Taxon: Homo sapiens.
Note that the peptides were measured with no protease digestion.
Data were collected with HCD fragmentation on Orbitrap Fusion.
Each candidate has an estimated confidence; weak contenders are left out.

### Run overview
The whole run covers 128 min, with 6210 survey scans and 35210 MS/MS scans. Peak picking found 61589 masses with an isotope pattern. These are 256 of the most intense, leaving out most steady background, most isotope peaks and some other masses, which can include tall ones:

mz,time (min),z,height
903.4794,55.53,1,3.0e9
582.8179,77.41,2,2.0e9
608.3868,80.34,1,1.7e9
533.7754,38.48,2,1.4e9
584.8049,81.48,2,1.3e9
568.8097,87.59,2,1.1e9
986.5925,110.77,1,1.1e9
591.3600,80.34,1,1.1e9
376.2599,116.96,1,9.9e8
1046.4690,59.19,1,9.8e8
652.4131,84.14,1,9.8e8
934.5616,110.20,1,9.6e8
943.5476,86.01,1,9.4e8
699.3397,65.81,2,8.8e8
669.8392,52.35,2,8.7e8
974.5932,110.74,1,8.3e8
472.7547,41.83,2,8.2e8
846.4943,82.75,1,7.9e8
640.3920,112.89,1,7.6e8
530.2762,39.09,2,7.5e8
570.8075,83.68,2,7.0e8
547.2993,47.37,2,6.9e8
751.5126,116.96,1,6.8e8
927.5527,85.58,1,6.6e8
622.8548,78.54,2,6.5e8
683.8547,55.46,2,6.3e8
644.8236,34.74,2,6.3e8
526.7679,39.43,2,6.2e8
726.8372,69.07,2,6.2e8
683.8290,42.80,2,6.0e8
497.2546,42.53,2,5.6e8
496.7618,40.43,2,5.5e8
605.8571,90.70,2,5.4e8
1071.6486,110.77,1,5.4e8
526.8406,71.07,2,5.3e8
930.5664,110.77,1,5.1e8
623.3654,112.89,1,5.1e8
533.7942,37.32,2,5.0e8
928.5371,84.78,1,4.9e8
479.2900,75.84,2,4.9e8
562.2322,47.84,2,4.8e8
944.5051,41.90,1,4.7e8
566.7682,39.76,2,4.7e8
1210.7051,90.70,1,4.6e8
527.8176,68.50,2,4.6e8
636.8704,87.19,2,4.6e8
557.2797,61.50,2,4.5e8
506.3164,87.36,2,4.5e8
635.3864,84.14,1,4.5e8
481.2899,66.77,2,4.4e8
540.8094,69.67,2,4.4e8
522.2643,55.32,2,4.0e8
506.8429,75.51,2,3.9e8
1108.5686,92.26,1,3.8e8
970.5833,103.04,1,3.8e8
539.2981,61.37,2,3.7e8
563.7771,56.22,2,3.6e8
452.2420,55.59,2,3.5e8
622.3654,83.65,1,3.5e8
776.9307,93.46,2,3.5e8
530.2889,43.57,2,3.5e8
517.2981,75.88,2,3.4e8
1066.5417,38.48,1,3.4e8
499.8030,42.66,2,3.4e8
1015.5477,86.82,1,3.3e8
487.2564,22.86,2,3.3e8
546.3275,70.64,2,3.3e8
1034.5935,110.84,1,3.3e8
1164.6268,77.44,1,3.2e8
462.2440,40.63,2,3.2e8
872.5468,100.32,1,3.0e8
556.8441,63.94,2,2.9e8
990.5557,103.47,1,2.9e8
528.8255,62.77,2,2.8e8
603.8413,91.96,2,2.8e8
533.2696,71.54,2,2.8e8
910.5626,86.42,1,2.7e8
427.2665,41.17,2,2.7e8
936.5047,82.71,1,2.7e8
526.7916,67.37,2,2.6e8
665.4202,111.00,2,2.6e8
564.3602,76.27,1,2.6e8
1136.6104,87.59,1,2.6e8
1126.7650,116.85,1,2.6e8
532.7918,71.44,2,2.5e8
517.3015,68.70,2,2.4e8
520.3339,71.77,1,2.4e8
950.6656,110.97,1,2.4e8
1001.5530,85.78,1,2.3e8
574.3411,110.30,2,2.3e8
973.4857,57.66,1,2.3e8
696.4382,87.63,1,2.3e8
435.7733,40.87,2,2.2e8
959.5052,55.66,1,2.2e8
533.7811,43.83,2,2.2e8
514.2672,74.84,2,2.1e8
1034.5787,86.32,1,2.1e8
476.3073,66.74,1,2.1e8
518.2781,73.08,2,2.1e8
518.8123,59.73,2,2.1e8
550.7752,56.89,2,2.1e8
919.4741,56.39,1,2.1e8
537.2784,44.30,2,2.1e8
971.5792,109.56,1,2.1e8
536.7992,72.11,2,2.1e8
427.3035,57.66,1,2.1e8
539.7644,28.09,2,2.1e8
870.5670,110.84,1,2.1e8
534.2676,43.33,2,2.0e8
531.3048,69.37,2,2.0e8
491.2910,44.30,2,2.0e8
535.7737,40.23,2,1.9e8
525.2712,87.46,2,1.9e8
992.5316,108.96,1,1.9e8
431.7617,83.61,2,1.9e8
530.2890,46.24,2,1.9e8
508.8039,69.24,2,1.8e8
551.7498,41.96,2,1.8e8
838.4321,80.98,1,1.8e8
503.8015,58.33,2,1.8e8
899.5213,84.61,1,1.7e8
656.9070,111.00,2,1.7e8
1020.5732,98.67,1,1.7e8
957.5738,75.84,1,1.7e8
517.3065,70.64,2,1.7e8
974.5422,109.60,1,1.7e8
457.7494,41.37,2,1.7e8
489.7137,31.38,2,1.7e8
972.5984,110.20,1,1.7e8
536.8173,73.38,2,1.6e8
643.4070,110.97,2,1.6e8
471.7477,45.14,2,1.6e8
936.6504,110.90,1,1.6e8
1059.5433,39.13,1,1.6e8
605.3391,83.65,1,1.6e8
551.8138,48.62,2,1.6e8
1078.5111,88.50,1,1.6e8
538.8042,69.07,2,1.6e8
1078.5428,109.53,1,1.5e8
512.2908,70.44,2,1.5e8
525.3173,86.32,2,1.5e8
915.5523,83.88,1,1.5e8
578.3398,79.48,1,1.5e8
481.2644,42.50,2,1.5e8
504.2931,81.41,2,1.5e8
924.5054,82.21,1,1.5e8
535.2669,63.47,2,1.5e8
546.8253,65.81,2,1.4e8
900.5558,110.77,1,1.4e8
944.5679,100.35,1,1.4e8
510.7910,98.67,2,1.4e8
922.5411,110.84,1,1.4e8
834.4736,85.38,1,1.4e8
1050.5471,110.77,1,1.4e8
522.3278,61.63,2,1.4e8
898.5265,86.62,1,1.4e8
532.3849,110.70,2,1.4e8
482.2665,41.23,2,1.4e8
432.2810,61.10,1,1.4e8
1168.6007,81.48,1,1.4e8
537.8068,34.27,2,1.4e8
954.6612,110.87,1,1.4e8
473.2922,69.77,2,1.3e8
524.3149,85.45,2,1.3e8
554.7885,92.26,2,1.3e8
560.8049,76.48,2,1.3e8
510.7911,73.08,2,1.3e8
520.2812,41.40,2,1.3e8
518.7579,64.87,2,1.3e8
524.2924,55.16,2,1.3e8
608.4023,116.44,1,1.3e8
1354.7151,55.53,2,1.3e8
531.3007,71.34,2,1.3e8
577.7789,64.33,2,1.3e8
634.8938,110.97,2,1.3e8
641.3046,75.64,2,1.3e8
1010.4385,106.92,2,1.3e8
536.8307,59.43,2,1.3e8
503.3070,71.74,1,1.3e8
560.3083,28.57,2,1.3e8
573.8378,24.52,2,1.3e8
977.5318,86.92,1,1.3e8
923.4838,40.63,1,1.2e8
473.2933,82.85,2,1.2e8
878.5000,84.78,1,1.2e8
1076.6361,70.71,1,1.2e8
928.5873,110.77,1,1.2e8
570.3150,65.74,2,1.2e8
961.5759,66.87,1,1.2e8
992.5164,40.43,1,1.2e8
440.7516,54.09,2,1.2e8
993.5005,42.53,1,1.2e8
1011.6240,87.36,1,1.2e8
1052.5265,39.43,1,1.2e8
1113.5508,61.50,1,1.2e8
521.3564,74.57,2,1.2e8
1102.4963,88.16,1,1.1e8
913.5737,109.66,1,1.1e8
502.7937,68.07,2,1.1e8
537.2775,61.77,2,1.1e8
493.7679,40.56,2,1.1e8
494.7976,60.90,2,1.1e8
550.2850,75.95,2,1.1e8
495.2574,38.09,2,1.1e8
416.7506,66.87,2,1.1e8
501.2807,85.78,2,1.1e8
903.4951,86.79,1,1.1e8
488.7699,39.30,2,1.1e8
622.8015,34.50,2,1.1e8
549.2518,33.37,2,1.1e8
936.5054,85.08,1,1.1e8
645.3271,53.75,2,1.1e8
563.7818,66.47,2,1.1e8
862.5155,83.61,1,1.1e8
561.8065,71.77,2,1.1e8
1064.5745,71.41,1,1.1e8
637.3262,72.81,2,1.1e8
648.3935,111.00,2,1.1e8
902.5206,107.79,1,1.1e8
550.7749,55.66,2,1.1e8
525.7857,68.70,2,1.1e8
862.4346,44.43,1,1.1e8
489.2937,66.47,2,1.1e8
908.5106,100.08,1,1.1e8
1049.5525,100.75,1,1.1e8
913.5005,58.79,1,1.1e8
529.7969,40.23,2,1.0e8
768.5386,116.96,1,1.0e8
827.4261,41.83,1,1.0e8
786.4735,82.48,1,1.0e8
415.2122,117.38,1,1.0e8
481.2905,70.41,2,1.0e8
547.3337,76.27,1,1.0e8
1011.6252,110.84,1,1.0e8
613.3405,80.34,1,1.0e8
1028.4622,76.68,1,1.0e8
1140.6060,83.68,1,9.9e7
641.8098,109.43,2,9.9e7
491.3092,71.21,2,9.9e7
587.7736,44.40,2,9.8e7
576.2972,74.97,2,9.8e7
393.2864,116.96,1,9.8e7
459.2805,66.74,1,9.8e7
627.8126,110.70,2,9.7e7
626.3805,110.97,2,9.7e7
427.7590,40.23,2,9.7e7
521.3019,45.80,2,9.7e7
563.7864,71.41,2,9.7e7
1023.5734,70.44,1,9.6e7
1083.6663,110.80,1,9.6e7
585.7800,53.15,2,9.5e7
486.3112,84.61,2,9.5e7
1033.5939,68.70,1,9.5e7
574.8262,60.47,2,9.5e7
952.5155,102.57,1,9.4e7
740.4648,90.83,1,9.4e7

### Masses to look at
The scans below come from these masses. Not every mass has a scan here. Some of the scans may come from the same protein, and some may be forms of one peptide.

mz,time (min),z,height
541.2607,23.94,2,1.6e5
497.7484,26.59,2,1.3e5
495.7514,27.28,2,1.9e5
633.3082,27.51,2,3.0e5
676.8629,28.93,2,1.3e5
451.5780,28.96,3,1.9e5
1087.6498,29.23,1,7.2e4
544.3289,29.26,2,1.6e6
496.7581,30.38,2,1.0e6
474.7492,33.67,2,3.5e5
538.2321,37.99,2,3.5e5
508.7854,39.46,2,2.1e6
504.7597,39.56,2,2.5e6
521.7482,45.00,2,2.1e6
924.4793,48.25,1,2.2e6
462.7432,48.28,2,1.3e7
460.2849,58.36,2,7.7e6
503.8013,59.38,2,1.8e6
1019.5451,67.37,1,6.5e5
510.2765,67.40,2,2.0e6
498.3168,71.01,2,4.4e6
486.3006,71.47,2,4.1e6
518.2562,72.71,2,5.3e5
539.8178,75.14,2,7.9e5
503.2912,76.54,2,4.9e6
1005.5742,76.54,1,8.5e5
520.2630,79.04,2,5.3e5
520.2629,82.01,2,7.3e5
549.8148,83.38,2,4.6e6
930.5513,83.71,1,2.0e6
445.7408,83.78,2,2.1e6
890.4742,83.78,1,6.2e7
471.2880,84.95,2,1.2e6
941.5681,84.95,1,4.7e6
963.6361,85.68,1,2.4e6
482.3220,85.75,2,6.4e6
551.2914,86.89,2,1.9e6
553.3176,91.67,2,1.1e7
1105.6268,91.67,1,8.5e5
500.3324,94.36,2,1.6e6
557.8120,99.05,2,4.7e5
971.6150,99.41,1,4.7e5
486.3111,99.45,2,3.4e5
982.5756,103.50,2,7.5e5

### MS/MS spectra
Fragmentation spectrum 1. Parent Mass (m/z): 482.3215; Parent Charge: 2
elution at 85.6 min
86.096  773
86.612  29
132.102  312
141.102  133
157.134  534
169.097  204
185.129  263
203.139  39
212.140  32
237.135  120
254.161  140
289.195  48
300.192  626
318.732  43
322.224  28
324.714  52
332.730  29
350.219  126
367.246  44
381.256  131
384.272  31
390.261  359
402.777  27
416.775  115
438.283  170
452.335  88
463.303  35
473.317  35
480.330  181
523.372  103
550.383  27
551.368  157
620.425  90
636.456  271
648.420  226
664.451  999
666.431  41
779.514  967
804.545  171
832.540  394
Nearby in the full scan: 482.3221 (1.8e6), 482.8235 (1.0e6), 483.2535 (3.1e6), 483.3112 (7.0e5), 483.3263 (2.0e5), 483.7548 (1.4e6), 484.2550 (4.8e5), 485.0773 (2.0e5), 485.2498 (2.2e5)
Peak identities:
132.102	y1 +L
203.139	y2 +A
300.192	y3 +P
779.514	y7
390.261	y7^2
185.129	b2 +AL
438.283	b4 +PR
551.368	b5 +L
664.451	b6 +L
332.730	b6^2
381.256	b7^2 +P
832.540	b8 +A
416.775	b8^2
157.134	a2
523.372	a5
636.456	a6
804.545	a8
473.317	prec-18^2
141.102	PA-28 internal
169.097	PA internal
254.161	PR internal
367.246	LPR internal
480.330	LPRL internal
648.420	PRLLPA internal
86.096	imm L/I
Matches:
  ALPRLLPAL (99%)

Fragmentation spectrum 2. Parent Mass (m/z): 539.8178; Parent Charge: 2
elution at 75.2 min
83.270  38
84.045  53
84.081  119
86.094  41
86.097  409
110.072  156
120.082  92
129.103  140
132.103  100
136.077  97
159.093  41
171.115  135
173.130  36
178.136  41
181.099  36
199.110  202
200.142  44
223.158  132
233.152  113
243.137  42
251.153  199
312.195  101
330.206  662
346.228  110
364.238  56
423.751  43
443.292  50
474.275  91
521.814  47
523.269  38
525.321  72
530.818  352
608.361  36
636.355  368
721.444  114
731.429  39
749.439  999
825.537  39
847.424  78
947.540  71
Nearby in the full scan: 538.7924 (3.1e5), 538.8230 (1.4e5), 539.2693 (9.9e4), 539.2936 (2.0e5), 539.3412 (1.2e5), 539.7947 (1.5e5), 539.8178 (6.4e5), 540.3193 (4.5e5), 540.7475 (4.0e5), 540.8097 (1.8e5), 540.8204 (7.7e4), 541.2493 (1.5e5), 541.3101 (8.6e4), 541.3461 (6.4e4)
Peak identities:
132.103	y1 +I
233.152	y2 +T
330.206	y3 +P
443.292	y4 +L
251.153	b2 +HL
364.238	b3 +L
636.355	b6 +SGQ
749.439	b7 +L
423.751	b8^2 +P
947.540	b9 +T
474.275	b9^2
312.195	y3-18
346.228	b3-18
731.429	b7-18
223.158	a2
608.361	a6
721.444	a7
530.818	prec-18^2
171.115	PT-28 internal
181.099	PT-18 internal
199.110	PT internal
84.045	imm Q-17
86.097	imm L/I
110.072	imm H
Matches:
  HLLSGQLPTI (99%)

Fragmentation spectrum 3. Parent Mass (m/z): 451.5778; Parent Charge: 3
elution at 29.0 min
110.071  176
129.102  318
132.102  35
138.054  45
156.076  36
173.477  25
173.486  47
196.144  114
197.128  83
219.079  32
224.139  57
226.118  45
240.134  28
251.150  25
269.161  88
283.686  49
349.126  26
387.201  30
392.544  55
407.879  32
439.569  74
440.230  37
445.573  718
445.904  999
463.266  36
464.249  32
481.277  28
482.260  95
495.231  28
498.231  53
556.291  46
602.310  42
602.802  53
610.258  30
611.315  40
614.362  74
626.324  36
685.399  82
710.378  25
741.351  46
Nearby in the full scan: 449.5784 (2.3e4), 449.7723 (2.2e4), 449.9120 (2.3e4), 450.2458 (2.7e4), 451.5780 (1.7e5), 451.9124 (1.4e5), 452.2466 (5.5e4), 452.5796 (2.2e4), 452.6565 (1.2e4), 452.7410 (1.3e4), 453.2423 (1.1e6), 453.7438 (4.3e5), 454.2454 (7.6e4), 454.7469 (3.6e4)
Peak identities:
132.102	y1 +L
269.161	y2 +H
498.231	y4 +ND
626.324	y5 +K
741.351	y6 +D
556.291	y9^2 +KEI
611.315	b10^2
251.150	y2-18
224.139	b2-18
481.277	b4-18
482.260	b4-17
710.378	b6-17
602.310	b10-18^2
602.802	b10-17^2
445.573	prec-18^3
445.904	prec-17^3
495.231	KNDH internal
110.071	imm H
Matches:
  QLKEIDKNDHL (98%)

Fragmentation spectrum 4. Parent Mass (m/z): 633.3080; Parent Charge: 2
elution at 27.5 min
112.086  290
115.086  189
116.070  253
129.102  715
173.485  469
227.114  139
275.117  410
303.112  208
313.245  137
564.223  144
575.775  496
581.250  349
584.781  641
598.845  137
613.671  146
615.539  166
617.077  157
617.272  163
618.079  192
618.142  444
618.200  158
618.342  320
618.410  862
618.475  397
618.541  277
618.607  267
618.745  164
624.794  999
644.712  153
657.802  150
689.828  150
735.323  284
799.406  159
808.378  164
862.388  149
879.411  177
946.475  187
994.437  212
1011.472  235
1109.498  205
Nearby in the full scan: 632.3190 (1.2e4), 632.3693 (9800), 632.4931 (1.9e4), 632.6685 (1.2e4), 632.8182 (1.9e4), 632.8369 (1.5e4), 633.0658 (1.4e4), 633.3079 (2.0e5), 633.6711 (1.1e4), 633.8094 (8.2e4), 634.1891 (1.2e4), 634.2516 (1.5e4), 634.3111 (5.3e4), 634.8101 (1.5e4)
Peak identities: no assignments
Matches: no peptide assigned

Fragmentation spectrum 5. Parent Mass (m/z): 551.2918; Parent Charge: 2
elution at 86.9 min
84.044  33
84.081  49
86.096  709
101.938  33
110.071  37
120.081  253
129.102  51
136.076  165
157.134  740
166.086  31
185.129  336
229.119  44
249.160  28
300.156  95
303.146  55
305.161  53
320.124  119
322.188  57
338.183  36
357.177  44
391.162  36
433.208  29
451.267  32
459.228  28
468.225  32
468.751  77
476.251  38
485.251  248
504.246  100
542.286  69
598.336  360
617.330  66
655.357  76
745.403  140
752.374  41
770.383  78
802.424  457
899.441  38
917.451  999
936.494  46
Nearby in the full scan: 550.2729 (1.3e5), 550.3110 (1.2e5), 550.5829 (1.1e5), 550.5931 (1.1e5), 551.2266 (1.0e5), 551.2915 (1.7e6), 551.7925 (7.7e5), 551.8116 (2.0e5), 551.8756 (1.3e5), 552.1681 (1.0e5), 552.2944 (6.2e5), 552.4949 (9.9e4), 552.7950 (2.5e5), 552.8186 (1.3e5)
Peak identities:
166.086	y1 +F
322.188	y2 +R
485.251	y3 +Y
598.336	y4 +I
745.403	y5 +F
802.424	y6 +G
917.451	y7 +D
459.228	y7^2
185.129	b2 +AL
300.156	b3 +D
357.177	b4 +G
504.246	b5 +F
617.330	b6 +I
936.494	b8 +YR
468.751	b8^2
305.161	y2-17
468.225	y3-17
899.441	y7-18
157.134	a2
476.251	a5
542.286	prec-18^2
229.119	LD internal
320.124	DGF internal
433.208	LDGF internal
86.096	imm L/I
120.081	imm F
136.076	imm Y
Matches:
  ALDGFIYRF (99%)

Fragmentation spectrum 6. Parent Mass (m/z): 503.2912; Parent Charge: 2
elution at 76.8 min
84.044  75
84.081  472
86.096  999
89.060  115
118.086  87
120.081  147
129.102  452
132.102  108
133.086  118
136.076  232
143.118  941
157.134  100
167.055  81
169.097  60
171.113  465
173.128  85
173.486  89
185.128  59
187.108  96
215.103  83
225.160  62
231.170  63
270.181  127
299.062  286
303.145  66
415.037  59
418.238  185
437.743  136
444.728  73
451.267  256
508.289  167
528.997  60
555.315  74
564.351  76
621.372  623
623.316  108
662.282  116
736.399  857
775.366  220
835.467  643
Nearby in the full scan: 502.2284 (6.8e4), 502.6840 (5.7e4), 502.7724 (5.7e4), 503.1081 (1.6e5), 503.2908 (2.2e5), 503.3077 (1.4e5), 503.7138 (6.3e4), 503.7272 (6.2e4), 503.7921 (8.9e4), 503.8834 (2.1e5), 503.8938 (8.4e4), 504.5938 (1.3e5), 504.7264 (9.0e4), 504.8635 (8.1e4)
Peak identities:
132.102	y1 +L
451.267	y3 +YR
564.351	y4 +I
621.372	y5 +G
736.399	y6 +D
835.467	y7 +V
418.238	y7^2
171.113	b2 +GI
270.181	b3 +V
555.315	b6 +DGI
437.743	b8^2 +YR
143.118	a2
187.108	VD-28 internal
215.103	VD internal
86.096	imm L/I
136.076	imm Y
Matches:
  GIVDGIYRL (99%)

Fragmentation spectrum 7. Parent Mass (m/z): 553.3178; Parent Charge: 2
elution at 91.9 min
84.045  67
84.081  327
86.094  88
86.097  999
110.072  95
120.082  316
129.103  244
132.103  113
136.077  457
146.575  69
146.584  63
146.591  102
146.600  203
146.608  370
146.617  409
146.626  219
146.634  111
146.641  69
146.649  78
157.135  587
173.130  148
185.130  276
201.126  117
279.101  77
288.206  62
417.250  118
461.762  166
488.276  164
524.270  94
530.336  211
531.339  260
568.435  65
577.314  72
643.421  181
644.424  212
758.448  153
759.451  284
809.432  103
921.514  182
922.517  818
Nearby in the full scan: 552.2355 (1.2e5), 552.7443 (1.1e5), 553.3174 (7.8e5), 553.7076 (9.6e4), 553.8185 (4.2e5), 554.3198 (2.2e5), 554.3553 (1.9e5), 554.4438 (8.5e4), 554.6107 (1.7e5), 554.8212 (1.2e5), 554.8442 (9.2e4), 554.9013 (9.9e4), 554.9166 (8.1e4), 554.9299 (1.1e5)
Peak identities:
132.103	y1 +I
288.206	y2 +R
417.250	y3 +E
530.336	y4 +I
643.421	y5 +L
758.448	y6 +D
921.514	y7 +Y
185.130	b2 +AI
157.135	a2
84.045	imm E-18
86.097	imm L/I
136.077	imm Y
Matches:
  AIYDLIERI (99%)

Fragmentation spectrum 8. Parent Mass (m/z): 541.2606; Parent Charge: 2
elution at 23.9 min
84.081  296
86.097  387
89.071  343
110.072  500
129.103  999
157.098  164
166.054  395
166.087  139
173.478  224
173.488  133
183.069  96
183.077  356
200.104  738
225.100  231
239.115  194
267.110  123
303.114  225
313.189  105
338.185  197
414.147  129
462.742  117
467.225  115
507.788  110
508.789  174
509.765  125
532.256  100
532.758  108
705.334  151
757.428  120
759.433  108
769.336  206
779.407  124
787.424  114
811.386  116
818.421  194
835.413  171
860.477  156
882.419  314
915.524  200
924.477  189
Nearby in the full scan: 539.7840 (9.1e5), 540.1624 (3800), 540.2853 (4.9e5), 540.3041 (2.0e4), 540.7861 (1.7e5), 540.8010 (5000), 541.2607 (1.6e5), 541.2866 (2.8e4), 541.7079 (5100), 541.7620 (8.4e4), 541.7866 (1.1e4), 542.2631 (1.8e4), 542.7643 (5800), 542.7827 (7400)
Peak identities:
166.054	y1 +M[Oxidation]
303.114	y2 +H
769.336	y6
882.419	y7 +L
200.104	b2 +AQ
313.189	b3 +L
779.407	b7
239.115	y2-64
414.147	y3-18
705.334	y6-64
818.421	y7-64
183.077	b2-17
532.256	prec-18^2
338.185	LSH internal
467.225	SHIE internal
86.097	imm L/I
110.072	imm H
532.758	prec-18^2 isotope
Matches:
  AQLSHIEHM[Oxidation] (98%)

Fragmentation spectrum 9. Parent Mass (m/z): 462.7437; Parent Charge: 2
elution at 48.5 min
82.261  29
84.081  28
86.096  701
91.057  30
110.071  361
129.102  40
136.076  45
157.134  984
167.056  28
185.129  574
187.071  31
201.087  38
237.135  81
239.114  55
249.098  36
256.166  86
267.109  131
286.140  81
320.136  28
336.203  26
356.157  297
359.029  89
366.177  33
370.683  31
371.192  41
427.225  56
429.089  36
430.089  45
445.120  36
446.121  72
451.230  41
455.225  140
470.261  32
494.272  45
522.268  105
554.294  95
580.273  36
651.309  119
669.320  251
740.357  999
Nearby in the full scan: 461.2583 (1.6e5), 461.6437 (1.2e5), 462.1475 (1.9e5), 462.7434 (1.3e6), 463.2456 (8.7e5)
Peak identities:
356.157	y3 +HEA
455.225	y4 +V
554.294	y5 +V
669.320	y6 +D
740.357	y7 +A
370.683	y7^2
427.225	y8^2 +L
185.129	b2 +AL
256.166	b3 +A
371.192	b4 +D
470.261	b5 +V
201.087	y2-18
651.309	y6-18
157.134	a2
187.071	AD internal
237.135	VH internal
239.114	HE-28 internal
249.098	HE-18 internal
267.109	HE internal
286.140	ADV internal
336.203	VVH internal
366.177	VHE internal
451.230	DVVH internal
86.096	imm L/I
110.071	imm H
Matches:
  ALADVVHEA (99%)

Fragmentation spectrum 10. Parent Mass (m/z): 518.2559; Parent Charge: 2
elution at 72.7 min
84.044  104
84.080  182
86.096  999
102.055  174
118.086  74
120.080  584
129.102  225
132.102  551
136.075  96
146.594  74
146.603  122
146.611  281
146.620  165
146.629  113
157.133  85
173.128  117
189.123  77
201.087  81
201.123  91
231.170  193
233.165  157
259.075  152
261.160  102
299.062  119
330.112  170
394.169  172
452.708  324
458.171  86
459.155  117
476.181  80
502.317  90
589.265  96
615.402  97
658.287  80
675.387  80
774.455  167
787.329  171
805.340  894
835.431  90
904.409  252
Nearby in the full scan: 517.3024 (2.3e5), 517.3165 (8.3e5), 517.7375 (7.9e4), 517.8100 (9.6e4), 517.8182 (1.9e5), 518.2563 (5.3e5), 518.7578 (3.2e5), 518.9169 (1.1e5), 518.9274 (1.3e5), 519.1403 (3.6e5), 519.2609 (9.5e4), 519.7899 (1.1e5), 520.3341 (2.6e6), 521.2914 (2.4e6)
Peak identities:
132.102	y1 +L
231.170	y2 +V
476.181	b4
589.265	b5 +L
805.340	b7 +SE
904.409	b8 +V
259.075	b2-17
330.112	b3-17
458.171	b4-18
459.155	b4-17
658.287	b6-18
787.329	b7-18
173.128	LS-28 internal
201.087	AE internal
201.123	LS internal
84.044	imm E-18
86.096	imm L/I
102.055	imm E
Matches:
  QM[Oxidation]AELSEVL (99%)

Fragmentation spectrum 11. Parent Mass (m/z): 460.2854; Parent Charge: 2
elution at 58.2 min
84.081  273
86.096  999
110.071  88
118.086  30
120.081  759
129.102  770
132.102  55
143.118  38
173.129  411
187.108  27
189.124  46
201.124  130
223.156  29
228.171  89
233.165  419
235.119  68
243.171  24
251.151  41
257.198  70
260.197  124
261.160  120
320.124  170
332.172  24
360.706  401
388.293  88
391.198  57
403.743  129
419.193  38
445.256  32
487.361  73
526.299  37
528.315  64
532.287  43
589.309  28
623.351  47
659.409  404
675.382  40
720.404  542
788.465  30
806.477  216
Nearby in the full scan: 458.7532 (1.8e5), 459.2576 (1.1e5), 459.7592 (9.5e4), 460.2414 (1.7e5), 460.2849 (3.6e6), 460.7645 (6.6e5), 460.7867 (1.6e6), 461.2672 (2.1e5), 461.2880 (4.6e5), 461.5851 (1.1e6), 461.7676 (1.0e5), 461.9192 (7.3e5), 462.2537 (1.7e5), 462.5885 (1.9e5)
Peak identities:
132.102	y1 +L
260.197	y2 +K
388.293	y3 +K
487.361	y4 +V
659.409	y6 +GD
806.477	y7 +F
403.743	y7^2
261.160	b2 +LF
788.465	b7
243.171	y2-17
233.165	a2
228.171	VK internal
257.198	KK internal
320.124	FGD internal
419.193	FGDV internal
84.081	imm K-17
86.096	imm L/I
120.081	imm F
Matches:
  LFGDVKKL (99%)
Probably co-isolated: SLPPHLSGI, charge 2, m/z 460.76; its peaks: y2 189.124, b2 201.124, y5 526.299, b5 532.287, y6 623.351, y7 720.404

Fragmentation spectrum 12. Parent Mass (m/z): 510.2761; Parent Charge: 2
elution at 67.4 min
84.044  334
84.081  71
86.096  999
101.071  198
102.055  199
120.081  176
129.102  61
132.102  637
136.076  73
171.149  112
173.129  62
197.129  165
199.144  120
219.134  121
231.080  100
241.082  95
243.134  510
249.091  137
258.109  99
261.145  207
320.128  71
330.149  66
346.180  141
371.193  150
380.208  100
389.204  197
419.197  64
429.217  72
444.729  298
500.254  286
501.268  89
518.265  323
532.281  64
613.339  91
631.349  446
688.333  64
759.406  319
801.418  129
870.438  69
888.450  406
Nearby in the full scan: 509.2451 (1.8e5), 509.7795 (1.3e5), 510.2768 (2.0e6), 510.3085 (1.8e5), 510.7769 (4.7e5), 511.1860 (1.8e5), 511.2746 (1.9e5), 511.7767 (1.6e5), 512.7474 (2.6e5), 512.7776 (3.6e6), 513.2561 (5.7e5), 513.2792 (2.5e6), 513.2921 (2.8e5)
Peak identities:
132.102	y1 +L
261.145	y2 +E
389.204	y3 +Q
199.144	b2 +VV
346.180	b3 +M[Oxidation]
518.265	b5 +TA
631.349	b6 +I
759.406	b7 +Q
888.450	b8 +E
243.134	y2-18
371.193	y3-18
429.217	b4-18
500.254	b5-18
613.339	b6-18
870.438	b8-18
171.149	a2
501.268	prec-18^2
231.080	M[Oxidation]T-18 internal
249.091	M[Oxidation]T internal
258.109	QE internal
320.128	M[Oxidation]TA internal
419.197	VM[Oxidation]TA internal
84.044	imm E-18
86.096	imm L/I
101.071	imm Q
102.055	imm E
Matches:
  VVM[Oxidation]TAIQEL (99%)

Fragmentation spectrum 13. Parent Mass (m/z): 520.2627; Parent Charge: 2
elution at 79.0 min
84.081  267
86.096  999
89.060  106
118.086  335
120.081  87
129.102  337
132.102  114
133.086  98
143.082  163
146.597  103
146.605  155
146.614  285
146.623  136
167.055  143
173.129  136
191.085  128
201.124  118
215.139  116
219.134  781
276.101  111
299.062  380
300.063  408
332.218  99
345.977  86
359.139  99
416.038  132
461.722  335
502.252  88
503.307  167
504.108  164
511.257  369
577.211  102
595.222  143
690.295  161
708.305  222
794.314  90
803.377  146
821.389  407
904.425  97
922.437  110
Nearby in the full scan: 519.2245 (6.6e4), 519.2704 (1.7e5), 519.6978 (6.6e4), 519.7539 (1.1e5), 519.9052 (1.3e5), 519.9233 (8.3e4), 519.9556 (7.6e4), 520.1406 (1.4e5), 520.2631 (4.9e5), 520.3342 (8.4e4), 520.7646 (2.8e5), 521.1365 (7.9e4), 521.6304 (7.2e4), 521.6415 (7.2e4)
Peak identities:
118.086	y1 +V
219.134	y2 +T
332.218	y3 +L
595.222	b5
708.305	b6 +L
821.389	b7 +L
922.437	b8 +T
201.124	y2-18
577.211	b5-18
690.295	b6-18
803.377	b7-18
904.425	b8-18
191.085	a2
511.257	prec-18^2
215.139	TL internal
276.101	M[Oxidation]Q internal
86.096	imm L/I
Matches:
  SMM[Oxidation]QTLLTV (65%)
  SM[Oxidation]MQTLLTV (35%)

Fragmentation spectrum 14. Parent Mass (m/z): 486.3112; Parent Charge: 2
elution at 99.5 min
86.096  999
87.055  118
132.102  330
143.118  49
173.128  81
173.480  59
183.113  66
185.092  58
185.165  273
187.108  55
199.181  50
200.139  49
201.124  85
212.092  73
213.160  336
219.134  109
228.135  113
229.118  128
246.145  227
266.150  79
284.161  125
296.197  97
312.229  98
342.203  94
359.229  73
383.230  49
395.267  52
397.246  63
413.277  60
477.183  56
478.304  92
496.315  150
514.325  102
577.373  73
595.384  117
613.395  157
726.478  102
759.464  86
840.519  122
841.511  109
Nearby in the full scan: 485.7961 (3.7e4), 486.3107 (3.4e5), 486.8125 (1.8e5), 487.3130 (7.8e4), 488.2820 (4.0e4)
Peak identities:
132.102	y1 +L
246.145	y2 +N
359.229	y3 +L
759.464	y7
213.160	b2 +VL
312.229	b3 +V
413.277	b4 +T
514.325	b5 +T
613.395	b6 +V
726.478	b7 +L
840.519	b8 +N
228.135	y2-18
229.118	y2-17
342.203	y3-17
395.267	b4-18
496.315	b5-18
595.384	b6-18
185.165	a2
173.128	VT-28 internal
183.113	VT-18 internal
201.124	VT internal
86.096	imm L/I
87.055	imm N
Matches:
  VLVTTVLNL (99%)

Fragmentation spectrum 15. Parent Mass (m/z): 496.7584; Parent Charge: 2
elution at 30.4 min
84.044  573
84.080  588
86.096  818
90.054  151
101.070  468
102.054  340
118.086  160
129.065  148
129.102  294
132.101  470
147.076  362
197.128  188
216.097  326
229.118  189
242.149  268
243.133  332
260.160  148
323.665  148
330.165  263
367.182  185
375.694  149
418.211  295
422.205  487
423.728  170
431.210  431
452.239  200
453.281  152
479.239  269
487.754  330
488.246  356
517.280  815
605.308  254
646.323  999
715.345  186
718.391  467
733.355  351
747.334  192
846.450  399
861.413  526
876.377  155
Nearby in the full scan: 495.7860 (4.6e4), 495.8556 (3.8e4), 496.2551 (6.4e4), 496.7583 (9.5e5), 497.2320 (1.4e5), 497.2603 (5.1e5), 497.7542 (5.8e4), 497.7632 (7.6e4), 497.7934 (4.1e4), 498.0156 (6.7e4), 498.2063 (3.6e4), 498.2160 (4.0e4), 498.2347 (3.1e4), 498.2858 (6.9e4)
Peak identities:
132.101	y1 +L
260.160	y2 +Q
418.211	b4
517.280	b5 +V
646.323	b6 +E
323.665	b6^2
733.355	b7 +S
367.182	b7^2
861.413	b8 +Q
431.210	b8^2
242.149	y2-18
243.133	y2-17
330.165	y3-17
453.281	b5-64
715.345	b7-18
422.205	b8-18^2
487.754	prec-18^2
488.246	prec-17^2
216.097	SQ internal
229.118	VE internal
84.044	imm E-18
84.080	imm K-17
86.096	imm L/I
101.070	imm Q
102.054	imm E
Matches:
  KM[Oxidation]AAVESQL (99%)

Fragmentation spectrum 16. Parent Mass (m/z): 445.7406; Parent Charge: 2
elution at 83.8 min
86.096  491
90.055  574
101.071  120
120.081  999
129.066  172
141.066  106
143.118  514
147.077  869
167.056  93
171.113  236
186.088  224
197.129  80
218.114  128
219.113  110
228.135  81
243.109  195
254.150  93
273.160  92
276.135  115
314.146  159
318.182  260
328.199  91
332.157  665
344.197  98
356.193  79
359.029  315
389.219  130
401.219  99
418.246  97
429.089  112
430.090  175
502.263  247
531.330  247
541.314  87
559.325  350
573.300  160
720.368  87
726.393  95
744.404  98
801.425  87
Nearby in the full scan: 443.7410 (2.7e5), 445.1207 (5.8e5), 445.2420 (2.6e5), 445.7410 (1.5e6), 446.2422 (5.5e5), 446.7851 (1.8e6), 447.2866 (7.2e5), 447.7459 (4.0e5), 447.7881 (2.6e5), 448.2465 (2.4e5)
Peak identities:
90.055	y1 +A
147.077	y2 +G
218.114	y3 +A
332.157	y5 +GG
502.263	y7 +GL
573.300	y8 +A
720.368	y9 +F
171.113	b2 +GL
318.182	b3 +F
389.219	b4 +A
559.325	b6 +GL
744.404	b9 +GGA
801.425	b10 +G
129.066	y2-18
541.314	b6-18
726.393	b9-18
143.118	a2
531.330	a6
186.088	GGA internal
219.113	FA internal
228.135	GLG internal
243.109	GGAG internal
276.135	FAG internal
86.096	imm L/I
120.081	imm F
Matches:
  GLFAGLGGAGA (99%)

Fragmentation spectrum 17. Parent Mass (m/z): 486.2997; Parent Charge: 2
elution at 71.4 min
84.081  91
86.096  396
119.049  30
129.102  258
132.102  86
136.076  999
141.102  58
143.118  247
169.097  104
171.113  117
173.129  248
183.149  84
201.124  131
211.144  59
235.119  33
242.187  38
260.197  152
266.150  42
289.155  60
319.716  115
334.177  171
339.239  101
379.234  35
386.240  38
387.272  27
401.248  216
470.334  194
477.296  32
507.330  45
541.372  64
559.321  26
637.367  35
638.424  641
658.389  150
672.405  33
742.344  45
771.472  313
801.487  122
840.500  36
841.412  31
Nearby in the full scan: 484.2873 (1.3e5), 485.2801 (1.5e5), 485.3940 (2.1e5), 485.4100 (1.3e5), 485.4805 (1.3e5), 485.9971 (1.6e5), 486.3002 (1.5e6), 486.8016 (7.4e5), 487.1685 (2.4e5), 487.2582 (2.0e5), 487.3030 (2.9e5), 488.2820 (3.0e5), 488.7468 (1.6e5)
Peak identities:
132.102	y1 +I
260.197	y2 +K
470.334	y4 +PL
541.372	y5 +A
638.424	y6 +P
319.716	y6^2
801.487	y7 +Y
401.248	y7^2
171.113	b2 +GL
334.177	b3 +Y
840.500	b8
242.187	y2-18
143.118	a2
477.296	prec-18^2
141.102	PA-28 internal
169.097	PA internal
183.149	PL-28 internal
211.144	PL internal
266.150	PAP internal
339.239	PLK internal
379.234	PAPL internal
507.330	PAPLK internal
84.081	imm K-17
86.096	imm L/I
136.076	imm Y
Matches:
  GLYPAPLKI (99%)

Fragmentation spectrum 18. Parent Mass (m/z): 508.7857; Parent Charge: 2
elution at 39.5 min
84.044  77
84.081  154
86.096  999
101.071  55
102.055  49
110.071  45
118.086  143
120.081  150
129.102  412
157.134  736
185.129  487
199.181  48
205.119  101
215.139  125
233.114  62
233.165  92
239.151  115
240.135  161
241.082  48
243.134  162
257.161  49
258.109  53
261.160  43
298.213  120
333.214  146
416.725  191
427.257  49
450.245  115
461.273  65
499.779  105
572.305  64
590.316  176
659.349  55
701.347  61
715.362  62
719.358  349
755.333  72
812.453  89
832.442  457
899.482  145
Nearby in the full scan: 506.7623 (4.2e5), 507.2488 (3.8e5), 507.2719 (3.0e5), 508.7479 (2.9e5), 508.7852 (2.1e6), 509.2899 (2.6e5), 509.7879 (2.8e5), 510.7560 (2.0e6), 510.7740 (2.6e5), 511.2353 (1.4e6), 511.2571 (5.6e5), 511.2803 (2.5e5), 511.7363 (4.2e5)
Peak identities:
118.086	y1 +V
205.119	y2 +S
333.214	y3 +K
461.273	y4 +Q
590.316	y5 +E
719.358	y6 +E
832.442	y7 +L
416.725	y7^2
185.129	b2 +AL
298.213	b3 +L
427.257	b4 +E
812.453	b7 +EQK
899.482	b8 +S
450.245	b8^2
572.305	y5-18
701.347	y6-18
157.134	a2
499.779	prec-18^2
215.139	LE-28 internal
243.134	LE internal
257.161	QK internal
258.109	EQ internal
84.044	imm E-18
84.081	imm K-17
86.096	imm L/I
101.071	imm Q
102.055	imm E
Matches:
  ALLEEQKSV (99%)

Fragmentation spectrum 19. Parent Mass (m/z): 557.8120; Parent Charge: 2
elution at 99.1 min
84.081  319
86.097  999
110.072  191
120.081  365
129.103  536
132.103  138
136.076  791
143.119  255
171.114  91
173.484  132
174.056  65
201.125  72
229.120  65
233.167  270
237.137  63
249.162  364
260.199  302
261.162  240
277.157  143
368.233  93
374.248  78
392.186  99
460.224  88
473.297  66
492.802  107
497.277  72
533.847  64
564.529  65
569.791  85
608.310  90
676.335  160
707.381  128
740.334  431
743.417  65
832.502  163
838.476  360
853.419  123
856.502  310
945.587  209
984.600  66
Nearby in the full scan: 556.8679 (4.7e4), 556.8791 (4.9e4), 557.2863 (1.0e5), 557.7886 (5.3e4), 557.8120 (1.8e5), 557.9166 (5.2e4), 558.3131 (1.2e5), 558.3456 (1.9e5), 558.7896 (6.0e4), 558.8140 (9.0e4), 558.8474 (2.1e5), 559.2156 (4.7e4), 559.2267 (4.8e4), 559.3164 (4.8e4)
Peak identities:
132.103	y1 +L
368.233	y3 +HV
497.277	y4 +E
838.476	y7 +DLL
277.157	b2 +YL
392.186	b3 +D
249.162	a2
86.097	imm L/I
110.072	imm H
136.076	imm Y
Matches:
  YLDLLEHVL (99%)

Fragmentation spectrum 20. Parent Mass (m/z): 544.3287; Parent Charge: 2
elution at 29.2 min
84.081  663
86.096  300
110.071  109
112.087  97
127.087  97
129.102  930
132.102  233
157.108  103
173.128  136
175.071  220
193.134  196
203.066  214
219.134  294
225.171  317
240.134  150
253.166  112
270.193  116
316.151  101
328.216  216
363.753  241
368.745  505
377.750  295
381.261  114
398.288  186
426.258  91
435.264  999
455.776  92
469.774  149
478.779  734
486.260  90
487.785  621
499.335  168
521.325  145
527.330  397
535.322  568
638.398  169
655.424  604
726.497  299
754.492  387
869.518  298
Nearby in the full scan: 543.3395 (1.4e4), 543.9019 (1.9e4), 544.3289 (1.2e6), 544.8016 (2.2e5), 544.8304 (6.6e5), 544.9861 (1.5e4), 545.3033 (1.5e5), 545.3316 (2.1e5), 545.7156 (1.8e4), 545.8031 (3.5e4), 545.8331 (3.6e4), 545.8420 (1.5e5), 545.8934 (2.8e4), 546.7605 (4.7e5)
Peak identities:
132.102	y1 +L
219.134	y2 +S
270.193	b2 +RL
398.288	b3 +K
527.330	b4 +E
655.424	b5 +K
328.216	b5^2
754.492	b6 +V
377.750	b6^2
869.518	b7 +D
435.264	b7^2
478.779	b8^2 +S
316.151	y3-18
253.166	b2-17
381.261	b3-17
638.398	b5-17
368.745	b6-18^2
426.258	b7-18^2
469.774	b8-18^2
499.335	a4
726.497	a6
535.322	prec-18^2
175.071	DS-28 internal
203.066	DS internal
84.081	imm K-17
86.096	imm L/I
112.087	imm R-17
Matches:
  RLKEKVDSL (99%)

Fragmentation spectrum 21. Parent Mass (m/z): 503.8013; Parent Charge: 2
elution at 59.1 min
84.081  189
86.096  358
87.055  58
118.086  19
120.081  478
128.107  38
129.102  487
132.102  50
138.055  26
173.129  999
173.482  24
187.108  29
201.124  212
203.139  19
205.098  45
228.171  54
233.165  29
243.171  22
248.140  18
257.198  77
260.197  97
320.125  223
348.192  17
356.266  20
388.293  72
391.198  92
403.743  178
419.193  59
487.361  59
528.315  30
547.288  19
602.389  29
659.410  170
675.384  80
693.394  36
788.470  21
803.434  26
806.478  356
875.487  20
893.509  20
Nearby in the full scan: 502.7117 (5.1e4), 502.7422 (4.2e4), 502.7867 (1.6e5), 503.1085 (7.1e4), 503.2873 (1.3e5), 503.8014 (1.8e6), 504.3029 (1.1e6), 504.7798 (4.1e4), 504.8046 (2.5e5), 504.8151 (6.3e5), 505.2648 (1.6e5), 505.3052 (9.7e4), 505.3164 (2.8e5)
Relative to scan 11, this peptide measures about 87.03 Da heavier. Recurring here: scan 11's y1, y2, y3, y4, y6, y7 and y7^2. Shifted by that mass: scan 11's b2 to 348.192 (b3 here).
Peak identities:
132.102	y1 +L
260.197	y2 +K
388.293	y3 +K
487.361	y4 +V
602.389	y5 +D
659.410	y6 +G
806.478	y7 +F
403.743	y7^2
201.124	b2 +SL
348.192	b3 +F
243.171	y2-17
788.470	y7-18
173.129	a2
205.098	FG internal
228.171	VK internal
257.198	KK internal
320.125	FGD internal
356.266	VKK internal
419.193	FGDV internal
84.081	imm K-17
86.096	imm L/I
120.081	imm F
Matches:
  SLFGDVKKL (99%)

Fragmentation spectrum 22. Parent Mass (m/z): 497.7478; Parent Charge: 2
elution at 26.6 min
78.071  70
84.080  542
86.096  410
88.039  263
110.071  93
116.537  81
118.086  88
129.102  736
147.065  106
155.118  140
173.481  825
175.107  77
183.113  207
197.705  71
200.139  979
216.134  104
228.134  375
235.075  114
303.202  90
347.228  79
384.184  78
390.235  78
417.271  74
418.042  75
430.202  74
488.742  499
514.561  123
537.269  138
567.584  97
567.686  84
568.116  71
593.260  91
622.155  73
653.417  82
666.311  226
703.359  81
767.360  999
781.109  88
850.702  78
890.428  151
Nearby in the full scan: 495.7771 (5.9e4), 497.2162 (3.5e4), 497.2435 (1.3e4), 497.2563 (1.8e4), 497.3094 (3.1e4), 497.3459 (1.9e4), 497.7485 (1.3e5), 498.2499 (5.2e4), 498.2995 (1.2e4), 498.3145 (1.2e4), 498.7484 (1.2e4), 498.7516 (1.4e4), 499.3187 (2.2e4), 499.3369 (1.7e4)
Peak identities:
118.086	y1 +V
175.107	y2 +G
303.202	y3 +K
390.235	y4 +S
537.269	y5 +M[Oxidation]
666.311	y6 +E
767.360	y7 +T
384.184	y7^2
228.134	b2 +NL
703.359	y7-64
430.202	b8-18^2
200.139	a2
488.742	prec-18^2
216.134	SK internal
235.075	M[Oxidation]S internal
84.080	imm K-17
86.096	imm L/I
Matches:
  NLTEM[Oxidation]SKGV (99%)

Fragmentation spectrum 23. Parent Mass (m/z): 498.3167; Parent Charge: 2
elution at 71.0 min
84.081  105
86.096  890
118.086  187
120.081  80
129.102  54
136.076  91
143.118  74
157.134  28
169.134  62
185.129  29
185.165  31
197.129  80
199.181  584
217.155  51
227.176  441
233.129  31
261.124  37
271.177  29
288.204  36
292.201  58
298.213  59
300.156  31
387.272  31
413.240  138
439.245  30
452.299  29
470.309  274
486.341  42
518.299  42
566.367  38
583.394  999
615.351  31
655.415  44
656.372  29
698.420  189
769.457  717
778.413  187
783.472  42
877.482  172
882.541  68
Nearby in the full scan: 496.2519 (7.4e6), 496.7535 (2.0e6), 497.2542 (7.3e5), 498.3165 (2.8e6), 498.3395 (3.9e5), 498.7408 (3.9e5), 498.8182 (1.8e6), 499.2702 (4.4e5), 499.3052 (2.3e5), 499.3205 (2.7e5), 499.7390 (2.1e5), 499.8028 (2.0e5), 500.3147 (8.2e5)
Peak identities:
288.204	y2 +RI
387.272	y3 +V
486.341	y4 +V
583.394	y5 +P
292.201	y5^2
698.420	y6 +D
769.457	y7 +A
882.541	y8 +L
227.176	b2 +LL
298.213	b3 +A
413.240	b4 +D
271.177	y2-17
566.367	y5-17
199.181	a2
157.134	LA-28 internal
169.134	PV-28 internal
185.129	LA internal
197.129	PV internal
300.156	LAD internal
452.299	PVVR internal
86.096	imm L/I
Matches:
  LLADPVVRI (99%)
Probably co-isolated: KLFEPYVV, charge 2, m/z 497.78; its peaks: y1 118.086, y2 217.155, b4 518.299, b5 615.351, b6 778.413, b7 877.482

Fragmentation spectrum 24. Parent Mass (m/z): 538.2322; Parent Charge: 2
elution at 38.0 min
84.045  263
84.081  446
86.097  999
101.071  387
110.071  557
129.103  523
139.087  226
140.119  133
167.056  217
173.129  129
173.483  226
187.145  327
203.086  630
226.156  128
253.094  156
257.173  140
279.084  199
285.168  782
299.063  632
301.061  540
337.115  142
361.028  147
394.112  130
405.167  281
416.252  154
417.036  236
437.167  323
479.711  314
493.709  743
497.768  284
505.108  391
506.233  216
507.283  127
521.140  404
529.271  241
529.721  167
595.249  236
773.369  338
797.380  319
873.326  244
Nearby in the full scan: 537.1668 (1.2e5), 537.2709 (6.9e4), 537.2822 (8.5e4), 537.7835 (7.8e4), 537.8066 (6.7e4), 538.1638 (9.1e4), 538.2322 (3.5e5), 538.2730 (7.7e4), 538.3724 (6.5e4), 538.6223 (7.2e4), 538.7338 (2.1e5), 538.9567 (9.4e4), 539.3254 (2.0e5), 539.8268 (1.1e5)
Peak identities:
797.380	y7
279.084	b2 +M[Oxidation]M
394.112	b3 +D
873.326	b7
437.167	b7^2
493.709	b8^2 +I
506.233	prec-64^2
529.721	prec-17^2
84.045	imm Q-17
86.097	imm L/I
101.071	imm Q
110.071	imm H
Matches:
  M[Oxidation]MDVDHQIA (65%)
  MM[Oxidation]DVDHQIA (35%)

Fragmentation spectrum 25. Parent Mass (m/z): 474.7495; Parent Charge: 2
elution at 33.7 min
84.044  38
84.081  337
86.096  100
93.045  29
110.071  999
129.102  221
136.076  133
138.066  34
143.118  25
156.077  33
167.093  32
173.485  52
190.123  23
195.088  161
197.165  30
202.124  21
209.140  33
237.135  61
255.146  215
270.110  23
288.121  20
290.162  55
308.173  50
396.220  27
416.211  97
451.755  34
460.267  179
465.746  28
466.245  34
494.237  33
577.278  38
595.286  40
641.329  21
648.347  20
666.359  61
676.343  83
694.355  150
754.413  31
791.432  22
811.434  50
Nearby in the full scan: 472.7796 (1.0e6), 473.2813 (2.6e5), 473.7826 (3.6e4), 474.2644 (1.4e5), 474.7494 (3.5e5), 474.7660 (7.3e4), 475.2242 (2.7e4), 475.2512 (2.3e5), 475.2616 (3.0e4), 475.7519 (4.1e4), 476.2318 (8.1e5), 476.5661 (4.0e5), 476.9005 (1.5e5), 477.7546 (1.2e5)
Peak identities:
255.146	y2 +HV
641.329	y6
754.413	y7 +I
811.434	y8 +G
195.088	b2 +HG
308.173	b3 +I
494.237	b5 +GE
595.286	b6 +T
694.355	b7 +V
416.211	b8^2 +H
237.135	y2-18
290.162	b3-18
577.278	b6-18
676.343	b7-18
167.093	a2
466.245	a5
666.359	a7
465.746	prec-18^2
270.110	GET-18 internal
288.121	GET internal
84.044	imm E-18
86.096	imm L/I
110.071	imm H
Matches:
  HGIGETVHV (99%)

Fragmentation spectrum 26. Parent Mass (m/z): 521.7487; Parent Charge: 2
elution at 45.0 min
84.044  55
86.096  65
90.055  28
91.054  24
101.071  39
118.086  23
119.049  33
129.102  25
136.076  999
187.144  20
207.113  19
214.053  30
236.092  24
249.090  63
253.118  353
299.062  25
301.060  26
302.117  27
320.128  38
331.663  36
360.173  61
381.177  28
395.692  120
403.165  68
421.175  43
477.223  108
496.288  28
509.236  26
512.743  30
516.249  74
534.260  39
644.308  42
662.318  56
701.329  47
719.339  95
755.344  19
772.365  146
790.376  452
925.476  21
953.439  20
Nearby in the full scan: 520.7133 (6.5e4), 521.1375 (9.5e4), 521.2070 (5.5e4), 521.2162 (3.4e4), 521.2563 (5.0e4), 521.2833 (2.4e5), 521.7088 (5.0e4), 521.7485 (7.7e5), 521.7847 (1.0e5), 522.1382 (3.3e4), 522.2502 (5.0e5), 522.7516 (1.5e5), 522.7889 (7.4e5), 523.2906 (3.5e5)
Peak identities:
90.055	y1 +A
253.118	y2 +Y
381.177	y4 +GA
509.236	y5 +Q
249.090	b2 +TM[Oxidation]
320.128	b3 +A
421.175	b4 +T
534.260	b5 +I
662.318	b6 +Q
719.339	b7 +G
790.376	b8 +A
953.439	b9 +Y
302.117	b3-18
403.165	b4-18
516.249	b5-18
644.308	b6-18
701.329	b7-18
772.365	b8-18
512.743	prec-18^2
84.044	imm Q-17
86.096	imm L/I
101.071	imm Q
136.076	imm Y
Matches:
  TM[Oxidation]ATIQGAYA (99%)

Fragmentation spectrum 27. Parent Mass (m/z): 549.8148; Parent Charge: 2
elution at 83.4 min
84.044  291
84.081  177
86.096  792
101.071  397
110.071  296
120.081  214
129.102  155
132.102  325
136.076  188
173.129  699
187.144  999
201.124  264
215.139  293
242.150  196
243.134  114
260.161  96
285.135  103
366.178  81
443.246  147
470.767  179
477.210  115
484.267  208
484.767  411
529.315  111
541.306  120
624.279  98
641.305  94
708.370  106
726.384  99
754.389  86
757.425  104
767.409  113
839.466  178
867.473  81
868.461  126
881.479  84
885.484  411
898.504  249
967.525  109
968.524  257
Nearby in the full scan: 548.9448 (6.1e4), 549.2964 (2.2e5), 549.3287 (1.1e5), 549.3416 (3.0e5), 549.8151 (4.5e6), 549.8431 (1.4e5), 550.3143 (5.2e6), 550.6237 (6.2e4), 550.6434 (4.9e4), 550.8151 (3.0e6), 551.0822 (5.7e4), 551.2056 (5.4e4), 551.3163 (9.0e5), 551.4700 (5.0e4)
Peak identities:
132.102	y1 +L
260.161	y2 +Q
898.504	y7
201.124	b2 +SL
726.384	b6
839.466	b7 +L
967.525	b8 +Q
484.267	b8^2
242.150	y2-18
243.134	y2-17
881.479	y7-17
708.370	b6-18
173.129	a2
541.306	prec-17^2
84.044	imm Q-17
84.081	imm K-17
86.096	imm L/I
101.071	imm Q
120.081	imm F
136.076	imm Y
Matches:
  SLYKSFLQL (99%)
Probably co-isolated: TLQEVHFLL, charge 2, m/z 550.31; its peaks: b2 215.139, y4 529.315, y6 757.425, y7 885.484, b8 968.524

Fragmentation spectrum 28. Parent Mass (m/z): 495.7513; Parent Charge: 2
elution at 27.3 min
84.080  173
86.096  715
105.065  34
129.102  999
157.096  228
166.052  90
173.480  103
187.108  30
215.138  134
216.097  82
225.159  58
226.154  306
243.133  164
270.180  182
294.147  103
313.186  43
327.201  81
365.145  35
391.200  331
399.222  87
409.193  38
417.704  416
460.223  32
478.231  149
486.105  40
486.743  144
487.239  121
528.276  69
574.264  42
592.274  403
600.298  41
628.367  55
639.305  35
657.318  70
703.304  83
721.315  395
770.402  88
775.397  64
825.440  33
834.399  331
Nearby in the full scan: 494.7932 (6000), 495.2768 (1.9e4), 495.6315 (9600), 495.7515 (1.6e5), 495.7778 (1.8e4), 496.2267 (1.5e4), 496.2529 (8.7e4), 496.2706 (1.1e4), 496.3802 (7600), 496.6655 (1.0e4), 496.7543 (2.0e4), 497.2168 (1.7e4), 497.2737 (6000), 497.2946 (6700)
Peak identities:
166.052	y1 +M[Oxidation]
294.147	y2 +K
391.200	y3 +P
478.231	y4 +S
592.274	y5 +N
721.315	y6 +E
834.399	y7 +L
417.704	y7^2
157.096	b2 +GV
270.180	b3 +L
399.222	b4 +E
600.298	b6 +NS
825.440	b8 +PK
327.201	y3-64
460.223	y4-18
528.276	y5-64
574.264	y5-18
657.318	y6-64
703.304	y6-18
770.402	y7-64
409.193	y7-17^2
129.102	a2
486.743	prec-18^2
487.239	prec-17^2
215.138	LE-28 internal
226.154	PK internal
243.133	LE internal
313.186	SPK internal
84.080	imm K-17
86.096	imm L/I
Matches:
  GVLENSPKM[Oxidation] (99%)

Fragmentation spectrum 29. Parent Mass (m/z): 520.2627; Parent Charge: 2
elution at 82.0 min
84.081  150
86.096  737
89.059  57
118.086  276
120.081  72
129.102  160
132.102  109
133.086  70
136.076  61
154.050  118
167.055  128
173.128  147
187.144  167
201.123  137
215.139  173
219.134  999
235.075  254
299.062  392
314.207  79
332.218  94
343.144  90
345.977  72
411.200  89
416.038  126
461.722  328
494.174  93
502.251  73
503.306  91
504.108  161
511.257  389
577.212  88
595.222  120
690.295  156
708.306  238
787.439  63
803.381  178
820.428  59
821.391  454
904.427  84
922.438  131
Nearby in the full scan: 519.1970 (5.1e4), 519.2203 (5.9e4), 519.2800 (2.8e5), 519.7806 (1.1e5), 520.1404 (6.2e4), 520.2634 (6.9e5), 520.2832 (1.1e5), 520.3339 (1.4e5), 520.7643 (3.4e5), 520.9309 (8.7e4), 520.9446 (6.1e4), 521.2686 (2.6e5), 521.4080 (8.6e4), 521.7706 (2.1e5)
Peak identities:
118.086	y1 +V
219.134	y2 +T
332.218	y3 +L
235.075	b2 +SM[Oxidation]
494.174	b4 +MQ
595.222	b5 +T
708.306	b6 +L
821.391	b7 +L
922.438	b8 +T
201.123	y2-18
314.207	y3-18
787.439	y7-18
577.212	b5-18
690.295	b6-18
803.381	b7-18
904.427	b8-18
511.257	prec-18^2
187.144	TL-28 internal
215.139	TL internal
86.096	imm L/I
Matches:
  SM[Oxidation]MQTLLTV (98%)

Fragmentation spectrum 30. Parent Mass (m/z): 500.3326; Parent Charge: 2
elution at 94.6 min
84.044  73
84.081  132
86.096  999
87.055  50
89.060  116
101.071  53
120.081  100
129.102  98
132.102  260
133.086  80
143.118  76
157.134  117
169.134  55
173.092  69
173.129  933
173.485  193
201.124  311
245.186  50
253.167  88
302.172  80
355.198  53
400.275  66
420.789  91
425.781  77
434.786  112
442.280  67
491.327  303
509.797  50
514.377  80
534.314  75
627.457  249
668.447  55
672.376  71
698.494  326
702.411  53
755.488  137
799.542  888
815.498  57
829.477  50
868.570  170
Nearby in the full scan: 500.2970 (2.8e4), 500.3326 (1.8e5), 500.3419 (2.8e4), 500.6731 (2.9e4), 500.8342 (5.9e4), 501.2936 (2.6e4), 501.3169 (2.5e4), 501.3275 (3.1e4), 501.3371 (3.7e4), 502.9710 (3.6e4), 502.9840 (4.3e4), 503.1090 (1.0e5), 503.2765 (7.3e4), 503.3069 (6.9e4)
Peak identities:
132.102	y1 +L
245.186	y2 +L
514.377	y4 +RL
627.457	y5 +L
698.494	y6 +A
799.542	y7 +T
400.275	y7^2
201.124	b2 +SL
302.172	b3 +T
868.570	b8
434.786	b8^2
355.198	b4-18
425.781	b8-18^2
173.129	a2
491.327	prec-18^2
173.092	TA internal
442.280	TALR internal
86.096	imm L/I
Matches:
  SLTALRLLL (99%)

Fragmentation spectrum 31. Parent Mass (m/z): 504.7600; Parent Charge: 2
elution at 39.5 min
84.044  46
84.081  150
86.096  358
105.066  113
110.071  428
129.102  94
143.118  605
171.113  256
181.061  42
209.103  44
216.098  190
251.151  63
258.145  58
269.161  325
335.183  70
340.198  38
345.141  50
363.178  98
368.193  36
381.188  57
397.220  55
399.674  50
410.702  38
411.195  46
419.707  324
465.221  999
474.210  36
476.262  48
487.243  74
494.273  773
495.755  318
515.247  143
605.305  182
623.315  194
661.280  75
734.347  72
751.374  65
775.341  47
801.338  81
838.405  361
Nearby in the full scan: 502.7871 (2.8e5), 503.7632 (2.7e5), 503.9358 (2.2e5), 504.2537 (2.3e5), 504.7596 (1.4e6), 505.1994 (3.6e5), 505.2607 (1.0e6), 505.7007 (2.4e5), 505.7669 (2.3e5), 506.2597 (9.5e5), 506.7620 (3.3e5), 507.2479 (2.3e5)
Peak identities:
269.161	y2 +HL
340.198	y3 +A
397.220	y4 +G
494.273	y5 +P
623.315	y6 +E
751.374	y7 +Q
838.405	y8 +S
419.707	y8^2
171.113	b2 +GL
258.145	b3 +S
515.247	b5 +QE
251.151	y2-18
605.305	y6-18
734.347	y7-17
410.702	y8-18^2
411.195	y8-17^2
368.193	b4-18
143.118	a2
495.755	prec-18^2
209.103	AH internal
216.098	SQ internal
345.141	SQE internal
363.178	PGAH internal
84.044	imm E-18
86.096	imm L/I
110.071	imm H
Matches:
  GLSQEPGAHL (99%)

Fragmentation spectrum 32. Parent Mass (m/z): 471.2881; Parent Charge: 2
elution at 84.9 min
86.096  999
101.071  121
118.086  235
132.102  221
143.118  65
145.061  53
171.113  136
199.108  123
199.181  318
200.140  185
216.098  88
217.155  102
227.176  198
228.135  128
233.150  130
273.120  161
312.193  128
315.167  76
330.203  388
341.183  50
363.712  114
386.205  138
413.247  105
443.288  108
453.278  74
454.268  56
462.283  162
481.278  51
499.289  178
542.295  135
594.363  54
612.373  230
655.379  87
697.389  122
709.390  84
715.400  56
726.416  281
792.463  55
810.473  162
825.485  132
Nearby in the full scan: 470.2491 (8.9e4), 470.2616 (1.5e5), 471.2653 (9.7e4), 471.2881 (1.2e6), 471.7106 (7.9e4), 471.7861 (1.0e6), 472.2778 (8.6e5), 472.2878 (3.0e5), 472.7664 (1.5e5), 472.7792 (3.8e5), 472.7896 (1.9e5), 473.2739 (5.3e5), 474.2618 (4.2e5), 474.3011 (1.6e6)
Compared with scan 2, the neutral mass is about 137.06 Da lighter. The peaks in common include that scan's y1, y2, y3 and y4. Moved by the same mass: scan 2's b3 to 227.176 (b2 here), b6 to 499.289 (b5 here), b7 to 612.373 (b6 here), b9 to 810.473 (b8 here).
Peak identities:
132.102	y1 +I
233.150	y2 +T
330.203	y3 +P
443.288	y4 +L
715.400	y7 +SGQ
227.176	b2 +LL
499.289	b5 +SGQ
612.373	b6 +L
810.473	b8 +PT
312.193	y3-18
697.389	y7-18
481.278	b5-18
594.363	b6-18
792.463	b8-18
199.181	a2
462.283	prec-18^2
145.061	SG internal
171.113	PT-28 internal
199.108	PT internal
273.120	SGQ internal
386.205	LSGQ internal
86.096	imm L/I
101.071	imm Q
Matches:
  LLSGQLPTI (99%)

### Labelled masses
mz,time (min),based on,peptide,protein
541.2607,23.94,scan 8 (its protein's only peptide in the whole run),AQLSHIEHM[Oxidation],SMCR8 (rests on one peptide)
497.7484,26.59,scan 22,NLTEM[Oxidation]SKGV,TLN2
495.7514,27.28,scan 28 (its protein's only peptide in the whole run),GVLENSPKM[Oxidation],RAD54L2 (rests on one peptide)
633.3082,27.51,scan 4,no label,-
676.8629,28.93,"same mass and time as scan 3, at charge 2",QLKEIDKNDHL,MAGED2
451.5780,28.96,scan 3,QLKEIDKNDHL,MAGED2
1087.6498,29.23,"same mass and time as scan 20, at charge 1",RLKEKVDSL,HOOK3 (or a close relative)
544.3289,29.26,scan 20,RLKEKVDSL,HOOK3 (or a close relative)
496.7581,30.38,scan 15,KM[Oxidation]AAVESQL,TLN2
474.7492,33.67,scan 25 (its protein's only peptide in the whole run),HGIGETVHV,FAM91A1 (or a close relative) (rests on one peptide)
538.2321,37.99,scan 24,M[Oxidation]MDVDHQIA (site uncertain),CCT5
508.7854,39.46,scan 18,ALLEEQKSV,FBF1
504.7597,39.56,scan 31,GLSQEPGAHL,ARHGAP31
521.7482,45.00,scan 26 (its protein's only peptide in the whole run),TM[Oxidation]ATIQGAYA,MFSD10 (rests on one peptide)
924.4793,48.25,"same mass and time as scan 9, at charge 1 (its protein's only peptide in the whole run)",ALADVVHEA,OPLAH (rests on one peptide)
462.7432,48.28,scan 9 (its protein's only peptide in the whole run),ALADVVHEA,OPLAH (rests on one peptide)
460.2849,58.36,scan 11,LFGDVKKL,MAGED2
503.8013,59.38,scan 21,SLFGDVKKL,MAGED2
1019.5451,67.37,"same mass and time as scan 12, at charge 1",VVM[Oxidation]TAIQEL,HOOK3 (or a close relative)
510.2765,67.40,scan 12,VVM[Oxidation]TAIQEL,HOOK3 (or a close relative)
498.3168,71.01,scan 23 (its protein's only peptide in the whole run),LLADPVVRI,SCD5 (rests on one peptide)
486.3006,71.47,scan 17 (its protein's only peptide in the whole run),GLYPAPLKI,HADHA (rests on one peptide)
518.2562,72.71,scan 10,QM[Oxidation]AELSEVL,HAP1
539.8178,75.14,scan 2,HLLSGQLPTI,TOX2
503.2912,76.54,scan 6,GIVDGIYRL,ARHGAP31 (or a close relative)
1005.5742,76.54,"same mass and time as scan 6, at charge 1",GIVDGIYRL,ARHGAP31 (or a close relative)
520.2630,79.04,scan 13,SMM[Oxidation]QTLLTV (site uncertain),MAGED2
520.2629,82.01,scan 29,SM[Oxidation]MQTLLTV,MAGED2
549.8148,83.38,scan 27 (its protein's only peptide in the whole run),SLYKSFLQL,ATP6V0C (rests on one peptide)
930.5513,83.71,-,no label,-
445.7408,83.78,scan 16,GLFAGLGGAGA,MAGED2
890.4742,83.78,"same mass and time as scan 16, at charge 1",GLFAGLGGAGA,MAGED2
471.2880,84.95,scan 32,LLSGQLPTI,TOX2
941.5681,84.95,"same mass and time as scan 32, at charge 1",LLSGQLPTI,TOX2
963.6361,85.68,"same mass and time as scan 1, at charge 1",ALPRLLPAL,DNAAF5
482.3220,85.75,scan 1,ALPRLLPAL,DNAAF5
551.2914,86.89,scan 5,ALDGFIYRF,KBTBD11
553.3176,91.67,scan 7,AIYDLIERI,AGAP3
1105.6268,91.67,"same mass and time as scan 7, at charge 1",AIYDLIERI,AGAP3
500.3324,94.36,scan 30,SLTALRLLL,KBTBD11
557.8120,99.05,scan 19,YLDLLEHVL,TLN2
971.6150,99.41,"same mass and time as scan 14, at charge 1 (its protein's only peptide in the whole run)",VLVTTVLNL,ACOT8 (rests on one peptide)
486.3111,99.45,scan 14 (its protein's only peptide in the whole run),VLVTTVLNL,ACOT8 (rests on one peptide)
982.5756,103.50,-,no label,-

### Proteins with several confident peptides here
- Scans 2 and 32: 2 peptides of TOX high mobility group box family member 2 (TOX2, Q96NM4). These scans cover residues 138-147 of its 488 residues.
- Scans 3, 11, 13, 16, 21 and 29: 5 peptides of Melanoma-associated antigen D2 (MAGED2, Q9UNF1). These scans cover residues 25-33, 335-345, 407-415 and 582-592 of its 606 residues.
- Scans 5 and 30: 2 peptides of Kelch repeat and BTB domain-containing protein 11 (KBTBD11, O94819). These scans cover residues 180-188 and 497-505 of its 623 residues.
- Scans 6 and 31: 2 peptides of Rho GTPase-activating protein 31 (ARHGAP31, Q2M1Z3). These scans cover residues 49-57 and 575-584 of its 1444 residues. 1 of the peptides could also come from a close relative.
- Scans 12 and 20: 2 peptides of Protein Hook homolog 3 (HOOK3, Q86VS8). These scans cover residues 149-157 and 398-406 of its 718 residues. Each could also come from a close relative.
- Scans 15, 19 and 22: 3 peptides of Talin-2 (TLN2, Q9Y4G6). These scans cover residues 586-594, 1070-1078 and 2248-2256 of its 2542 residues.